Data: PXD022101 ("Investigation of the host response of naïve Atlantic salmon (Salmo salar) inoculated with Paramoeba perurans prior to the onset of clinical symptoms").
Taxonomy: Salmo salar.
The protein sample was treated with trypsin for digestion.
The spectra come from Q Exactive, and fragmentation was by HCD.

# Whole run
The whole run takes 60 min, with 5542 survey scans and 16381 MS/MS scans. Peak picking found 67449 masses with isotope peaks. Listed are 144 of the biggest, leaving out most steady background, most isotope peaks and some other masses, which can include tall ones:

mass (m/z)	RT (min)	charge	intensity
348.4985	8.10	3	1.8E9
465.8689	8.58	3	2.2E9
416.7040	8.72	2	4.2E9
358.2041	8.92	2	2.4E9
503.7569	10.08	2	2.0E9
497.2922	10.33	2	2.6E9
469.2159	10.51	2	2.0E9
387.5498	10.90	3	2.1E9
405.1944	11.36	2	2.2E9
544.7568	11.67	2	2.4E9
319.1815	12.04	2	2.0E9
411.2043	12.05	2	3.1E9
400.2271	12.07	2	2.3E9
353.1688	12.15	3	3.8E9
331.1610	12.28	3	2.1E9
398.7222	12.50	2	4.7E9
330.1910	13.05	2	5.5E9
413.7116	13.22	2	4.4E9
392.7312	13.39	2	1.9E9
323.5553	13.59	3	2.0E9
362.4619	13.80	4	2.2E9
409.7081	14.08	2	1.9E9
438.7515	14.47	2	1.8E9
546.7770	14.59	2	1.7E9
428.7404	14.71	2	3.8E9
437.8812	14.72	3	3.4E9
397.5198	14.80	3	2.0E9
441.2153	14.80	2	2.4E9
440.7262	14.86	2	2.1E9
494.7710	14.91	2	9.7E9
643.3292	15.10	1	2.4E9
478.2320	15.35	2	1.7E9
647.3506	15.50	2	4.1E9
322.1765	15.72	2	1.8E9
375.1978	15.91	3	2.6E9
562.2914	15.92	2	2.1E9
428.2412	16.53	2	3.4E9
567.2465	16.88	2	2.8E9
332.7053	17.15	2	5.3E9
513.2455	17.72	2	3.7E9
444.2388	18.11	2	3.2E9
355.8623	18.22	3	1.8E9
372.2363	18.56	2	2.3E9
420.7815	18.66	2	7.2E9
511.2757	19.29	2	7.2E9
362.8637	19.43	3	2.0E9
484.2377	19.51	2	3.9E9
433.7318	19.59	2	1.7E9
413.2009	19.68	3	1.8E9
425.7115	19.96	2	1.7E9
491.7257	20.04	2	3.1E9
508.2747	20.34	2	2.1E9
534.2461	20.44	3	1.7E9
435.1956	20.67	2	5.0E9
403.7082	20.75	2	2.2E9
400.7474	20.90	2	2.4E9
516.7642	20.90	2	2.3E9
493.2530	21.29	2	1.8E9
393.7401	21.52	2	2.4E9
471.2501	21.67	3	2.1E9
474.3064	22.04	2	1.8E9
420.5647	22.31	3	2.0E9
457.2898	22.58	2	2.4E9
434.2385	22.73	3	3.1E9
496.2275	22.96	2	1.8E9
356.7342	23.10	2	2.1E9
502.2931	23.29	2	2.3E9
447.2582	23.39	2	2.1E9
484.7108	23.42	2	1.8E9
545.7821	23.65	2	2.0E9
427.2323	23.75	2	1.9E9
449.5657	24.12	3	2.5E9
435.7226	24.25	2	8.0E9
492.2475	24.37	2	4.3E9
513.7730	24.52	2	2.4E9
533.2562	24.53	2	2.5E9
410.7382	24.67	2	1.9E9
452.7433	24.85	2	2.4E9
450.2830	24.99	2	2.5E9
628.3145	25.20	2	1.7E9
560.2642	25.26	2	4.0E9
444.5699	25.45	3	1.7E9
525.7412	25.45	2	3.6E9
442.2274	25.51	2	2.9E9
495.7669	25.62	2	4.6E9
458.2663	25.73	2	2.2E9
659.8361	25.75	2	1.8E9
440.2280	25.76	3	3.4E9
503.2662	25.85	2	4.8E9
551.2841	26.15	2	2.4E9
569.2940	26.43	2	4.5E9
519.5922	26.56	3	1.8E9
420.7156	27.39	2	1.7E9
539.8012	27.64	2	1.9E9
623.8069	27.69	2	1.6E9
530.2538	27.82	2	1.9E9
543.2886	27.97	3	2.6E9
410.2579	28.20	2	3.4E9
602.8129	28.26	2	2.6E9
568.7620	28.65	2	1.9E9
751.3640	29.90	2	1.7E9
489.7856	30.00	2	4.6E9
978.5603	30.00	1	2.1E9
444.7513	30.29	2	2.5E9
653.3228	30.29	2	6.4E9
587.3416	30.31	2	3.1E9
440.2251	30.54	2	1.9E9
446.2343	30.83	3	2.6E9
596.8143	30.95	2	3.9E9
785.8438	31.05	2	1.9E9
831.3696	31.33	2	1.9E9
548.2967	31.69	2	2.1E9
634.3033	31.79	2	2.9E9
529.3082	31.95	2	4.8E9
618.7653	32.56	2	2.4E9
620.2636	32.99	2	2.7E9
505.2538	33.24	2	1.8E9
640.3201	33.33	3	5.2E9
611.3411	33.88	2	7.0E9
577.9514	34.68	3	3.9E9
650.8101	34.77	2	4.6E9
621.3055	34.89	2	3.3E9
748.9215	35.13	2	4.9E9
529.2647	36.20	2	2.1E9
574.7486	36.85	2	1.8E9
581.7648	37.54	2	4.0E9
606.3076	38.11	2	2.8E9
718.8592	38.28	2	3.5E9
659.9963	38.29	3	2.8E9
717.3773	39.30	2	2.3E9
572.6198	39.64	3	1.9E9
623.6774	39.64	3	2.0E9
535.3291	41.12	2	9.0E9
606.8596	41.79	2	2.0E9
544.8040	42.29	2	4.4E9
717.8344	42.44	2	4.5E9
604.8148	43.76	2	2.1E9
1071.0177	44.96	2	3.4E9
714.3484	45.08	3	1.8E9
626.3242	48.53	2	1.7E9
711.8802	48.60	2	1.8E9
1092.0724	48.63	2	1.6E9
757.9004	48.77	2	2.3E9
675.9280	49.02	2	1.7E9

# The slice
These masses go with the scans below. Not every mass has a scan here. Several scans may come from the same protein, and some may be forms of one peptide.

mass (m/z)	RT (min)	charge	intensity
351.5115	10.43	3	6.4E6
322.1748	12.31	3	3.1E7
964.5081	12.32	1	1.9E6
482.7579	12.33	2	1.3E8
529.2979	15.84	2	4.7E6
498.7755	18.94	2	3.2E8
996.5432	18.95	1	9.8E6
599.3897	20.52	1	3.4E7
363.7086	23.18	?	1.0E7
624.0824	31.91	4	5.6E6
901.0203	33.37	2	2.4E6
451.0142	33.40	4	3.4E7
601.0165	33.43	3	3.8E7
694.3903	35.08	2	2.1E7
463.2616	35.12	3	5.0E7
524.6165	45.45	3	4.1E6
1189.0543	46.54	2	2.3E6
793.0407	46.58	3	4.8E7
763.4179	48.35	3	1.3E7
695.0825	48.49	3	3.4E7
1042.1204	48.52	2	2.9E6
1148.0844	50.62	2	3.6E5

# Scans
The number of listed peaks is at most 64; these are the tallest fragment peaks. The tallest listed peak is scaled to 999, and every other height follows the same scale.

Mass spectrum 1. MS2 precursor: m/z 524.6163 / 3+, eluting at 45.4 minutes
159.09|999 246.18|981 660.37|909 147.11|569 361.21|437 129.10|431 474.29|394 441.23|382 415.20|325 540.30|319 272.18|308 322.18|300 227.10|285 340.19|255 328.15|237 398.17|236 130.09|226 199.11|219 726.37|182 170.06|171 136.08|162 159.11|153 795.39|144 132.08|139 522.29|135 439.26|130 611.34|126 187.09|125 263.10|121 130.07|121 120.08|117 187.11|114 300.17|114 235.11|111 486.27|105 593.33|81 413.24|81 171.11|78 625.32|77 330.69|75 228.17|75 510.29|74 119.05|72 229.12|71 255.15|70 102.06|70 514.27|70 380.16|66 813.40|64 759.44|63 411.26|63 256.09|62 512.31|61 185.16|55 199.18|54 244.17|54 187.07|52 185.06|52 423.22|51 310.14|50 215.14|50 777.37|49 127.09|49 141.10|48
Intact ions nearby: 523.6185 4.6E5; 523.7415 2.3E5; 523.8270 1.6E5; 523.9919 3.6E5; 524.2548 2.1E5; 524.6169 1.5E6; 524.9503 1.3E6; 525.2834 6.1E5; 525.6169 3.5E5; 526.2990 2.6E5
Peak labels: y1+ +K at 147.11, y2+ +V at 246.18, y3+ +D at 361.21, y4+ +I at 474.29, y5+ +W at 660.37, y5++ at 330.69, y6+ +V at 759.44, b2+ +TP at 199.11, b3+ +E at 328.15, b4+ +L at 441.23, b5+ +V at 540.30, b6+ +A at 611.34, b7+ +D at 726.37, b8+ +S at 813.40, y1-H2O+ at 129.10, y1-NH3+ at 130.09, y2-H2O+ at 228.17, y5-NH3++ at 322.18, b3-H2O+ at 310.14, b4-H2O+ at 423.22, b5-H2O+ at 522.29, b6-H2O+ at 593.33, b8-H2O+ at 795.39, a2+ at 171.11, a4+ at 413.24, int SV-CO at 159.11, int AD at 187.07, int SV at 187.11, int PE at 227.10, int ID at 229.12, int WI-CO at 272.18, int WI at 300.17, int PEL at 340.19, int WID at 415.20, int PELV at 439.26, int SVWI at 486.27, int PELVA at 510.29, int VWID at 514.27, int PELVAD at 625.32, imm. E at 102.06, imm. W at 159.09
Top hit: TPELVADSVWIDVK (99%)
From: Complement C5 isoform X1 (c5, A0A1S3PRG9)

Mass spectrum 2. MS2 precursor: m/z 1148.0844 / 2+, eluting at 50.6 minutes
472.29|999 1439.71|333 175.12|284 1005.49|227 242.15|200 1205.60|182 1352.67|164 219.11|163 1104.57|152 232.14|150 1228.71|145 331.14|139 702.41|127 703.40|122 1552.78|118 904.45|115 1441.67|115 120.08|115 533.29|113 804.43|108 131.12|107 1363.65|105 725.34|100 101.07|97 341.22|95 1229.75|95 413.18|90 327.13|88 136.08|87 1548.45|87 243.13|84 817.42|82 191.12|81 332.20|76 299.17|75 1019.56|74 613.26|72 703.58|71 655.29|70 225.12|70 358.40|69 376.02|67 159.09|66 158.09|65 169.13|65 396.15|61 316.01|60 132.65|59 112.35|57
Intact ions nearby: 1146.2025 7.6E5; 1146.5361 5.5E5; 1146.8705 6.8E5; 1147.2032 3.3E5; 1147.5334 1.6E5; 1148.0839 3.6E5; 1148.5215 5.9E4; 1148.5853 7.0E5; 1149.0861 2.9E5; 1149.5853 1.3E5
Peak labels: y1+ +R at 175.12, y4+ +PSI at 472.29, y6+ +MV at 702.41, y7+ +D at 817.42, y8+ +S at 904.45, y9+ +T at 1005.49, y10+ +V at 1104.57, y11+ +T at 1205.60, y12+ +F at 1352.67, y13+ +S at 1439.71, y14+ +I at 1552.78, b2+ +LQ at 242.15, b3+ +G at 299.17, y1-NH3+ at 158.09, b2-NH3+ at 225.12, b7-NH3+ at 655.29, b8-H2O+ at 725.34, imm. Q at 101.07, imm. F at 120.08
Top hit: LQGTGSQAISFTVTSDMVPSIR (99%)
From: Complement C5 isoform X1 (c5, A0A1S3PRG9)

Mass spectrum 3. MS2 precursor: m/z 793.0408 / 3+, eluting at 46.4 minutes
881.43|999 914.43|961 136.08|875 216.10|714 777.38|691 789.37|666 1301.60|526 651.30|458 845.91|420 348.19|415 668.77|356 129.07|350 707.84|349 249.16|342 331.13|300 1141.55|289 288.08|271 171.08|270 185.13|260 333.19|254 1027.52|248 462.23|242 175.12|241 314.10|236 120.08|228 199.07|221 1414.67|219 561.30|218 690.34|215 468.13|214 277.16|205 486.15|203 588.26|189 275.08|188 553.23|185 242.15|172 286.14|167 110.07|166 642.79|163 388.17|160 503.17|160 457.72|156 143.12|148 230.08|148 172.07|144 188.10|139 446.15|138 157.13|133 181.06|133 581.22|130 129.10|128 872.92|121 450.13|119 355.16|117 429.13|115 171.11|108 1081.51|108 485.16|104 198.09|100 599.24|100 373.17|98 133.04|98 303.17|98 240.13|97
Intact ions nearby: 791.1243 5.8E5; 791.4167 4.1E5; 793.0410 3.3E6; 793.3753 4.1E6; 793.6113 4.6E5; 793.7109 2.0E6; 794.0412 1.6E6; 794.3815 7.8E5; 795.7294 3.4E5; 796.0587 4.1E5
Peak labels: y1+ +R at 175.12, y3+ +SA at 333.19, y4+ +E at 462.23, y5+ +V at 561.30, y6+ +E at 690.34, y7+ +S at 777.38, y8+ +H at 914.43, y8++ at 457.72, y9+ +L at 1027.52, y10+ +N at 1141.55, y11+ +C(+57.02) at 1301.60, y11++ at 651.30, y12+ +I at 1414.67, y12++ at 707.84, y13++ +Y at 789.37, y14++ +L at 845.91, y15++ +A at 881.43, y19++ at 1081.51, b2+ +TN at 216.10, b3+ +D at 331.13, b4+ +D at 446.15, b5+ +G at 503.17, y11-NH3++ at 642.79, y15-NH3++ at 872.92, b2-H2O+ at 198.09, b2-NH3+ at 199.07, b3-NH3+ at 314.10, b4-NH3+ at 429.13, b5-H2O+ at 485.16, b5-NH3+ at 486.15, b6-NH3+ at 599.24, a2+ at 188.10, int GI-CO at 143.12, int IA-CO at 157.13, int GI at 171.11, int IA at 185.13, int ND at 230.08, int GIA at 242.15, int LY-CO at 249.16, int C(+57.02)N at 275.08, int LY at 277.16, int DGI at 286.14, int DDG at 288.08, int ALY at 348.19, int IC(+57.02)N at 388.17, imm. H at 110.07, imm. C(cam) at 133.04, imm. Y at 136.08
Top hit: TNDDGIALYIC(+57.02)NLHSEVESAR (99%)
From: Complement C5 isoform X1 (c5, A0A1S3PRG9)

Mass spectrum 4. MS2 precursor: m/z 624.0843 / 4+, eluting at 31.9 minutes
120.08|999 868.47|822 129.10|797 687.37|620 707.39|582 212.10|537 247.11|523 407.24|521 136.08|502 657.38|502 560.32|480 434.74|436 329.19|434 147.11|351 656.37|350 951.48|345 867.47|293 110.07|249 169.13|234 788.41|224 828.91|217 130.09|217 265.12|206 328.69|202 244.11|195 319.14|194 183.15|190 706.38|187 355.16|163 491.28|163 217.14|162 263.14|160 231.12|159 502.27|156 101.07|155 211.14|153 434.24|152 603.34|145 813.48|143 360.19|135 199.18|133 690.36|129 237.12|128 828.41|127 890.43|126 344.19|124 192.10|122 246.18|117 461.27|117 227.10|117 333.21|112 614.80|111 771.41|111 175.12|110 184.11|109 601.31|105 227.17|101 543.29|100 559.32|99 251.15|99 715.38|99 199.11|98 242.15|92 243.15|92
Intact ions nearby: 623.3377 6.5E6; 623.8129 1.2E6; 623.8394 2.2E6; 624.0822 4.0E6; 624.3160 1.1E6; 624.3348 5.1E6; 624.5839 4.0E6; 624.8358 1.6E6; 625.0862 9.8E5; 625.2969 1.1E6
Peak labels: y1+ +K at 147.11, y2+ +V at 246.18, y3+ +S at 333.21, y4+ +Q at 461.27, y6+ +PE at 687.37, y6++ at 344.19, y7+ +T at 788.41, y8+ +Y at 951.48, y10++ +HI at 601.31, b2+ +KN at 243.15, b5+ +GFL at 560.32, b6+ +F at 707.39, b12++ at 715.38, y1-H2O+ at 129.10, y1-NH3+ at 130.09, y14-H2O++ at 828.41, y14-NH3++ at 828.91, b5-NH3+ at 543.29, b6-NH3+ at 690.36, b12-H2O++ at 706.38, int NGF at 319.14, int PEQ at 355.16, imm. Q at 101.07, imm. H at 110.07, imm. F at 120.08, imm. Y at 136.08
Top hit: KNGFLFIQTDKHIYTPEQSVK (99%)
From: Complement C5 isoform X1 (c5, A0A1S3PRG9)

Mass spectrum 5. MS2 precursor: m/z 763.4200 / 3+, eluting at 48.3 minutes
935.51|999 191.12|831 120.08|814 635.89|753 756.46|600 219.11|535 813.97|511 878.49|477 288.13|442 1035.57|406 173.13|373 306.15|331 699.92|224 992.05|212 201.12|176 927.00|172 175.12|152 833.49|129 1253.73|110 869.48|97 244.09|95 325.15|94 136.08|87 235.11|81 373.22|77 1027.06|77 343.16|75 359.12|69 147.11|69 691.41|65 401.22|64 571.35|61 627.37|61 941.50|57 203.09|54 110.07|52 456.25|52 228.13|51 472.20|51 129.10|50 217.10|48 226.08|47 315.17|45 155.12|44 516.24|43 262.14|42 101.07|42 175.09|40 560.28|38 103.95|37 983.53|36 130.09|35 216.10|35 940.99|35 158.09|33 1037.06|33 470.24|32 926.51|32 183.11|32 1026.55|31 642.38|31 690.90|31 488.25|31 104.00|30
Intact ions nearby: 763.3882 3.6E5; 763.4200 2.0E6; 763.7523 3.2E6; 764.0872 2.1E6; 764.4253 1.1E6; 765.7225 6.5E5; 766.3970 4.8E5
Peak labels: y1+ +R at 175.12, y7+ at 833.49, y11++ at 635.89, y12++ +Q at 699.92, y13++ +L at 756.46, y14++ +D at 813.97, y15++ +E at 878.49, y16++ +N at 935.51, y17++ +L at 992.05, y18++ +S at 1035.57, b2+ +AF at 219.11, b3+ +S at 306.15, y1-NH3+ at 158.09, y11-NH3+ at 1253.73, y11-NH3++ at 627.37, y12-H2O++ at 690.90, y15-H2O++ at 869.48, y16-H2O++ at 926.51, y16-NH3++ at 927.00, y17-NH3++ at 983.53, y18-NH3++ at 1027.06, b3-H2O+ at 288.13, b4-H2O+ at 401.22, b5-NH3+ at 516.24, a2+ at 191.12, int SL-CO at 173.13, int SL-H2O at 183.11, int SL at 201.12, int NE-CO at 216.10, int FS-H2O at 217.10, int NE-H2O at 226.08, int LN at 228.13, int FS at 235.11, int NE at 244.09, int SLN at 315.17, int NED at 359.12, int LNED at 472.20, imm. Q at 101.07, imm. F at 120.08
Top hit: AFSLNEDLQPALRPVTLTFR (99%)
From: Complement C5 isoform X1 (c5, A0A1S3PRG9)

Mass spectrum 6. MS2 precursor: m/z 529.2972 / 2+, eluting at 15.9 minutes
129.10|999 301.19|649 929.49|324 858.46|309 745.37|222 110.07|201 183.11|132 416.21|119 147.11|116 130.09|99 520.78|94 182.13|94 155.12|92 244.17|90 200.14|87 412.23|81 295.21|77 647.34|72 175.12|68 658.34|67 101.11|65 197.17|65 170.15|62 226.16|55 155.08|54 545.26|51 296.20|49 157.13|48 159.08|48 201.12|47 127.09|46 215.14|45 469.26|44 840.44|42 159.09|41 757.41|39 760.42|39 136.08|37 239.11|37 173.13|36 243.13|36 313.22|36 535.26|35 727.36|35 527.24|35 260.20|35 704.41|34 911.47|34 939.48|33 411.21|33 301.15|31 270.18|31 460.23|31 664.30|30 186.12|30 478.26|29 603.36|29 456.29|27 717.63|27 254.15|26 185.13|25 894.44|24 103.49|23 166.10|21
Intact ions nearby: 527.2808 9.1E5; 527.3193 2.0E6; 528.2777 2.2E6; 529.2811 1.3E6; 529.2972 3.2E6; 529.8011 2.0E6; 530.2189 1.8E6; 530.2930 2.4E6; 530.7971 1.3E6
Peak labels: y1+ +K at 147.11, y2+ +P at 244.17, y3+ +G at 301.19, y4+ +D at 416.21, y5+ +E at 545.26, y6+ +L at 658.34, y7+ +S at 745.37, y8+ +L at 858.46, y9+ +A at 929.49, b2+ +KA at 200.14, b3+ +L at 313.22, b7+ at 757.41, y1-H2O+ at 129.10, y1-NH3+ at 130.09, y2-H2O+ at 226.16, y5-H2O+ at 527.24, y7-H2O+ at 727.36, b2-H2O+ at 182.13, b2-NH3+ at 183.11, b3-H2O+ at 295.21, b3-NH3+ at 296.20, a1+ at 101.11, prec-NH3++ at 520.78, int GP-CO at 127.09, int GP at 155.08, int AL-CO at 157.13, int LS-CO at 173.13, int AL at 185.13, int LS at 201.12, int LE-CO at 215.14, int LE at 243.13
Top hit: KALSLEDGPK (99%)
From: Complement C5 isoform X1 (c5, A0A1S3PRG9)

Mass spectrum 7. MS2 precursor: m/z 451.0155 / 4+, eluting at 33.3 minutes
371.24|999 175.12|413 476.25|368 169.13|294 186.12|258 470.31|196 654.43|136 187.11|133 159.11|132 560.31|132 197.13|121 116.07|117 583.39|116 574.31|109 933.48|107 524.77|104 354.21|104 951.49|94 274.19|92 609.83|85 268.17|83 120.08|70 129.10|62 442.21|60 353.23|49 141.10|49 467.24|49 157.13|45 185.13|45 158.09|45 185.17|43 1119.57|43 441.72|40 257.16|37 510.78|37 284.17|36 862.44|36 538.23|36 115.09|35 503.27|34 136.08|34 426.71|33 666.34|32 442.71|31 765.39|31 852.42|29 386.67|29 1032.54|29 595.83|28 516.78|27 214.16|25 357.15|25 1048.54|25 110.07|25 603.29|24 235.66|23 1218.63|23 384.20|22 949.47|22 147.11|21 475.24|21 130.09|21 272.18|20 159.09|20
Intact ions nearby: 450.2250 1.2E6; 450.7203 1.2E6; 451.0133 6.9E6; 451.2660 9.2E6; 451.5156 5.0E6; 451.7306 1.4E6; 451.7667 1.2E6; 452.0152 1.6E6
Peak labels: y1+ +R at 175.12, y2+ +V at 274.19, y3+ +P at 371.24, y3++ at 186.12, y4+ +V at 470.31, y4++ at 235.66, y5+ +L at 583.39, y6+ +A at 654.43, b2+ +VS at 187.11, b9+ at 951.49, b9++ at 476.25, b10+ +P at 1048.54, b10++ at 524.77, b11++ +V at 574.31, b12++ +A at 609.83, y1-NH3+ at 158.09, y2-NH3+ at 257.16, y3-H2O+ at 353.23, y3-NH3+ at 354.21, b3-H2O+ at 268.17, b9-H2O+ at 933.48, b9-H2O++ at 467.24, a2+ at 159.11, int AL-CO at 157.13, int PV-CO at 169.13, int AL at 185.13, int PV at 197.13, imm. H at 110.07
Top hit: VSVKDHLGDPVALVPVR (99%)
From: Complement C5 isoform X1 (c5, A0A1S3PRG9)

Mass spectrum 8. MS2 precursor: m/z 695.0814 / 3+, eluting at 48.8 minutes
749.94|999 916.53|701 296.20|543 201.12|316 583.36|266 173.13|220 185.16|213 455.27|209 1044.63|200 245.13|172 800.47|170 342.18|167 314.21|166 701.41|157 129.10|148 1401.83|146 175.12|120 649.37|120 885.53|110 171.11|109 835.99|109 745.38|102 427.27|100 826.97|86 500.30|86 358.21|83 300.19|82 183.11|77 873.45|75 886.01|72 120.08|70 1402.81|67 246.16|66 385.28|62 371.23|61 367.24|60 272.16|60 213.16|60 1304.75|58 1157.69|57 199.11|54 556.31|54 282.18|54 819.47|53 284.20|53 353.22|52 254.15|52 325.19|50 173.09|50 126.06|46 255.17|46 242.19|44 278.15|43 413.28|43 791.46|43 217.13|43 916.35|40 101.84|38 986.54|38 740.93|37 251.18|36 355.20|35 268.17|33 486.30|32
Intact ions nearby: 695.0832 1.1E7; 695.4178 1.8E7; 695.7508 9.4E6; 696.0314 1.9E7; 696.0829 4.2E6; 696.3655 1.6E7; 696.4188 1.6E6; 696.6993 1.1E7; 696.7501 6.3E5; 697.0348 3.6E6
Peak labels: y1+ +R at 175.12, y5+ at 649.37, y5++ at 325.19, y7+ +GL at 819.47, y8+ +P at 916.53, y9+ +K at 1044.63, y10+ +I at 1157.69, y11+ +F at 1304.75, y12+ +P at 1401.83, y12++ at 701.41, y13++ +P at 749.94, y14++ +T at 800.47, y15++ +A at 835.99, y16++ +V at 885.53, b2+ +LS at 201.12, b3+ +L at 314.21, b4+ +V at 413.28, y13-H2O++ at 740.93, y14-H2O++ at 791.46, y15-H2O++ at 826.97, b2-H2O+ at 183.11, b3-H2O+ at 296.20, a2+ at 173.13, a4+ at 385.28, int VA at 171.11, int AT at 173.09, int LV-CO at 185.16, int TP at 199.11, int LV at 213.16, int PF-CO at 217.13, int IK at 242.19, int PF at 245.13, int VAT-H2O at 254.15, int PGL at 268.17, int VAT at 272.16, int SLV-H2O at 282.18, int LVA at 284.20, int SLV at 300.19, int PPF at 342.18, int PFI at 358.21, int SLVA at 371.23, int PPFI at 455.27, int PPFIK at 583.36, imm. F at 120.08
Top hit: LSLVATPPFIKPGLPYTIR (99%)
From: Complement C5 isoform X1 (c5, A0A1S3PRG9)

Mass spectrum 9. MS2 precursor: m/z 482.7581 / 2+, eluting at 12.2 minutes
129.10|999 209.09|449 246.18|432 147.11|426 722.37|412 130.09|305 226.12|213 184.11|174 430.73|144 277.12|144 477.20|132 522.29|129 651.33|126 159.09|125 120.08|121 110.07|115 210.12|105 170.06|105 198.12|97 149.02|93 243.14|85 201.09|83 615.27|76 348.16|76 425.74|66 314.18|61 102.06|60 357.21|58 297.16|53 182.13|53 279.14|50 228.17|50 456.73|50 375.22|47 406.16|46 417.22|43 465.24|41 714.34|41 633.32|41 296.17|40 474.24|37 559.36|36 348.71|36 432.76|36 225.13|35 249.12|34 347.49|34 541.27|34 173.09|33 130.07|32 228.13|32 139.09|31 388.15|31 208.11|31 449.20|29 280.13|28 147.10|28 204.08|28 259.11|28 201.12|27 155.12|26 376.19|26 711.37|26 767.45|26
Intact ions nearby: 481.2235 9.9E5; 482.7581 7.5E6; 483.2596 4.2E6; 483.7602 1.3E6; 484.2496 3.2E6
Peak labels: y1+ +K at 147.11, y2+ +V at 246.18, y3+ +E at 375.22, y4+ +F at 522.29, y5+ +E at 651.33, y6+ +A at 722.37, y7++ +K at 425.74, b2+ +NK at 243.14, b3+ +A at 314.18, y1-H2O+ at 129.10, y1-NH3+ at 130.09, y2-H2O+ at 228.17, y3-H2O+ at 357.21, y7-NH3++ at 417.22, b2-H2O+ at 225.13, b2-NH3+ at 226.12, b3-H2O+ at 296.17, b3-NH3+ at 297.16, prec-NH3++ at 474.24, int AE-CO at 173.09, int AE at 201.09, int EF-CO at 249.12, int EF-H2O at 259.11, int EF at 277.12, int AEF at 348.16, int FEV at 376.19, int EFE-H2O at 388.15, int EFE at 406.16, int AEFE at 477.20, imm. E at 102.06, imm. F at 120.08
Top hit: NKAEFEVK (99%)
From: Complement C5 isoform X1 (c5, A0A1S3PRG9)

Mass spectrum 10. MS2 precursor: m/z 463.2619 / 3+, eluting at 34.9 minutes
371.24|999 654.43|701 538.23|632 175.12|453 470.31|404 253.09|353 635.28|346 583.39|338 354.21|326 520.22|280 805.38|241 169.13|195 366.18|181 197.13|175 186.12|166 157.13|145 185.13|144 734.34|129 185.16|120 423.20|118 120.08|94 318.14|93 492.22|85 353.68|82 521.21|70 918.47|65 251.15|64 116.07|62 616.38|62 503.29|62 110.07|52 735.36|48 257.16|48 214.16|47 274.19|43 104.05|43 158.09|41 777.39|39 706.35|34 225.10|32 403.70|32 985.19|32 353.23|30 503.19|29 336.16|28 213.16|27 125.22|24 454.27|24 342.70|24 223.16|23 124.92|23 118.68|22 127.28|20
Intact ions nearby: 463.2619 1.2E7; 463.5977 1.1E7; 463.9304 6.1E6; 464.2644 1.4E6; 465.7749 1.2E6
Compared with scan 7, this peptide measures about 413.27 Da lighter. The peaks in common include that scan's y1+, y2+, y3+, y3++, y4+, y5+ and y6+. Moved by the same mass, divided by the ion's charge: that scan's b9+ to 538.23 (b5+ here), b10+ to 635.28 (b6+ here), b10++ to 318.14 (b6++ here).
Peak labels: y1+ +R at 175.12, y2+ +V at 274.19, y3+ +P at 371.24, y3++ at 186.12, y4+ +V at 470.31, y5+ +L at 583.39, y6+ +A at 654.43, b2+ +DH at 253.09, b3+ +L at 366.18, b4+ +G at 423.20, b5+ +D at 538.23, b6+ +P at 635.28, b6++ at 318.14, b7+ +V at 734.34, b8+ +A at 805.38, b9+ +L at 918.47, y1-NH3+ at 158.09, y2-NH3+ at 257.16, y3-H2O+ at 353.23, y3-NH3+ at 354.21, y10-NH3++ at 503.29, b5-H2O+ at 520.22, a2+ at 225.10, a7+ at 706.35, a8+ at 777.39, int AL-CO at 157.13, int PV-CO at 169.13, int AL at 185.13, int LV-CO at 185.16, int PV at 197.13, int LV at 213.16, int HL-CO at 223.16, int HL at 251.15, imm. H at 110.07
Top hit: DHLGDPVALVPVR (99%)
From: Complement C5 isoform X1 (c5, A0A1S3PRG9)

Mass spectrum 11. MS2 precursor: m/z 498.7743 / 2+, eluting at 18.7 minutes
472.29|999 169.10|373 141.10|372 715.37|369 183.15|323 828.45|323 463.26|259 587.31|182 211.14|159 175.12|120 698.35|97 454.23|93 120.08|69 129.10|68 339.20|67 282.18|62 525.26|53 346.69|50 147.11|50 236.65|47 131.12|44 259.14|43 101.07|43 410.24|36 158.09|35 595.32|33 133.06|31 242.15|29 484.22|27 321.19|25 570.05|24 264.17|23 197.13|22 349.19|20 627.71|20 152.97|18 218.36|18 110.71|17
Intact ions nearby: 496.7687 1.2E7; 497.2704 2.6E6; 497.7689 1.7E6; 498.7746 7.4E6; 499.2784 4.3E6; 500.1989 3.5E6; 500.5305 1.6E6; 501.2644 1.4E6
Peak labels: y1+ +R at 175.12, y4+ +PVT at 472.29, y4++ at 236.65, y5+ +D at 587.31, y6+ +Q at 715.37, y7+ +L at 828.45, y8++ +P at 463.26, b2+ +AP at 169.10, b3+ +L at 282.18, b4+ +Q at 410.24, b5+ +D at 525.26, y1-NH3+ at 158.09, y2-NH3+ at 259.14, y6-NH3+ at 698.35, y6-H2O++ at 349.19, b3-H2O+ at 264.17, a2+ at 141.10, int PL-CO at 183.15, int PV at 197.13, int PL at 211.14, int LQ at 242.15, int PLQ at 339.20, int PLQD at 454.23, imm. Q at 101.07
Top hit: APLQDPVTR (90%)
From: Complement C5 isoform X1 (c5, A0A1S3PRG9)

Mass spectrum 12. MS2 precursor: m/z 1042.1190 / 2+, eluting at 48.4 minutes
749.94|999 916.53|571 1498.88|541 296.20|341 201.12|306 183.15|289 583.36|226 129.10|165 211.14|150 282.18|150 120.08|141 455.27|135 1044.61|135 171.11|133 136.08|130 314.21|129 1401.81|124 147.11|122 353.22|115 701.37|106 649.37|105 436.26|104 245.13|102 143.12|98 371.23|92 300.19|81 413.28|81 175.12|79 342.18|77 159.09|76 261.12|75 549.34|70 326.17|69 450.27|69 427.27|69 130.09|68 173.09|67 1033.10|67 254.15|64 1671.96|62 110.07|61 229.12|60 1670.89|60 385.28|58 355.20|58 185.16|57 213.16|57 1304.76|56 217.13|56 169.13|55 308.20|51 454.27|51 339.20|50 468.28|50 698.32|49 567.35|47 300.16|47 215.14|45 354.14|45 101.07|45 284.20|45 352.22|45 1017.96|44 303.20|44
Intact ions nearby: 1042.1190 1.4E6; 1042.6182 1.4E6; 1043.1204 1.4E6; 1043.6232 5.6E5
Same neutral mass as scan 8, at another charge and at about the same time. Recurring here: that scan's b4+, y1+, y5+, y8+, y9+, y11+, y12+ and y13++.
Peak labels: y1+ +R at 175.12, y5+ at 649.37, y8+ +PGL at 916.53, y9+ +K at 1044.61, y11+ +FI at 1304.76, y12+ +P at 1401.81, y13+ +P at 1498.88, y13++ at 749.94, b2+ +LS at 201.12, b3+ +L at 314.21, b4+ +V at 413.28, b3-H2O+ at 296.20, b6-H2O+ at 567.35, a4+ at 385.28, int VA-CO at 143.12, int VA at 171.11, int AT at 173.09, int LP-CO at 183.15, int LV-CO at 185.16, int LP at 211.14, int LV at 213.16, int TI at 215.14, int PF-CO at 217.13, int PF at 245.13, int PY at 261.12, int SLV-H2O at 282.18, int LVA at 284.20, int SLV at 300.19, int PPF at 342.18, int SLVA at 371.23, int PPFI at 455.27, int PPFIK at 583.36, imm. F at 120.08, imm. Y at 136.08
Top hit: LSLVATPPFIKPGLPYTIR (99%)
From: Complement C5 isoform X1 (c5, A0A1S3PRG9)

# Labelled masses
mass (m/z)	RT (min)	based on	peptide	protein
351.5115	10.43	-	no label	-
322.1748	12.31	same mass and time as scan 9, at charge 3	NKAEFEVK	Complement C5 isoform X1 (A0A1S3PRG9)
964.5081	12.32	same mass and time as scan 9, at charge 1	NKAEFEVK	Complement C5 isoform X1 (A0A1S3PRG9)
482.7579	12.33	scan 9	NKAEFEVK	Complement C5 isoform X1 (A0A1S3PRG9)
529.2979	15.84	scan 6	KALSLEDGPK	Complement C5 isoform X1 (A0A1S3PRG9)
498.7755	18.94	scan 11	APLQDPVTR	Complement C5 isoform X1 (A0A1S3PRG9)
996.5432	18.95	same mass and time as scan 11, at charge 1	APLQDPVTR	Complement C5 isoform X1 (A0A1S3PRG9)
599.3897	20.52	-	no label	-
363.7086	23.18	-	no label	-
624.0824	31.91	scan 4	KNGFLFIQTDKHIYTPEQSVK	Complement C5 isoform X1 (A0A1S3PRG9)
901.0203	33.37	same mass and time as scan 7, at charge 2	VSVKDHLGDPVALVPVR	Complement C5 isoform X1 (A0A1S3PRG9)
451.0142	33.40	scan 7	VSVKDHLGDPVALVPVR	Complement C5 isoform X1 (A0A1S3PRG9)
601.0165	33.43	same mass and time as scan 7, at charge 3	VSVKDHLGDPVALVPVR	Complement C5 isoform X1 (A0A1S3PRG9)
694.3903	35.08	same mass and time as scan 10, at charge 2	DHLGDPVALVPVR	Complement C5 isoform X1 (A0A1S3PRG9)
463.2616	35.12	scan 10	DHLGDPVALVPVR	Complement C5 isoform X1 (A0A1S3PRG9)
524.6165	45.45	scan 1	TPELVADSVWIDVK	Complement C5 isoform X1 (A0A1S3PRG9)
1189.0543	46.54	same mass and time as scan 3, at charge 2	TNDDGIALYIC(+57.02)NLHSEVESAR	Complement C5 isoform X1 (A0A1S3PRG9)
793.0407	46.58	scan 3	TNDDGIALYIC(+57.02)NLHSEVESAR	Complement C5 isoform X1 (A0A1S3PRG9)
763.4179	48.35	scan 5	AFSLNEDLQPALRPVTLTFR	Complement C5 isoform X1 (A0A1S3PRG9)
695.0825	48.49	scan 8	LSLVATPPFIKPGLPYTIR	Complement C5 isoform X1 (A0A1S3PRG9)
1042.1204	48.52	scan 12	LSLVATPPFIKPGLPYTIR	Complement C5 isoform X1 (A0A1S3PRG9)
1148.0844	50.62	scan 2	LQGTGSQAISFTVTSDMVPSIR	Complement C5 isoform X1 (A0A1S3PRG9)

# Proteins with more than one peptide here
- Scans 1, 2, 3, 4, 5, 6, 7, 8, 9, 10, 11 and 12: 11 peptides of Complement C5 isoform X1 (c5, A0A1S3PRG9). These scans cover residues 121-141, 144-163, 213-220, 302-311, 352-387, 416-436, 522-543, 555-568 and 618-626 of its 1692 residues.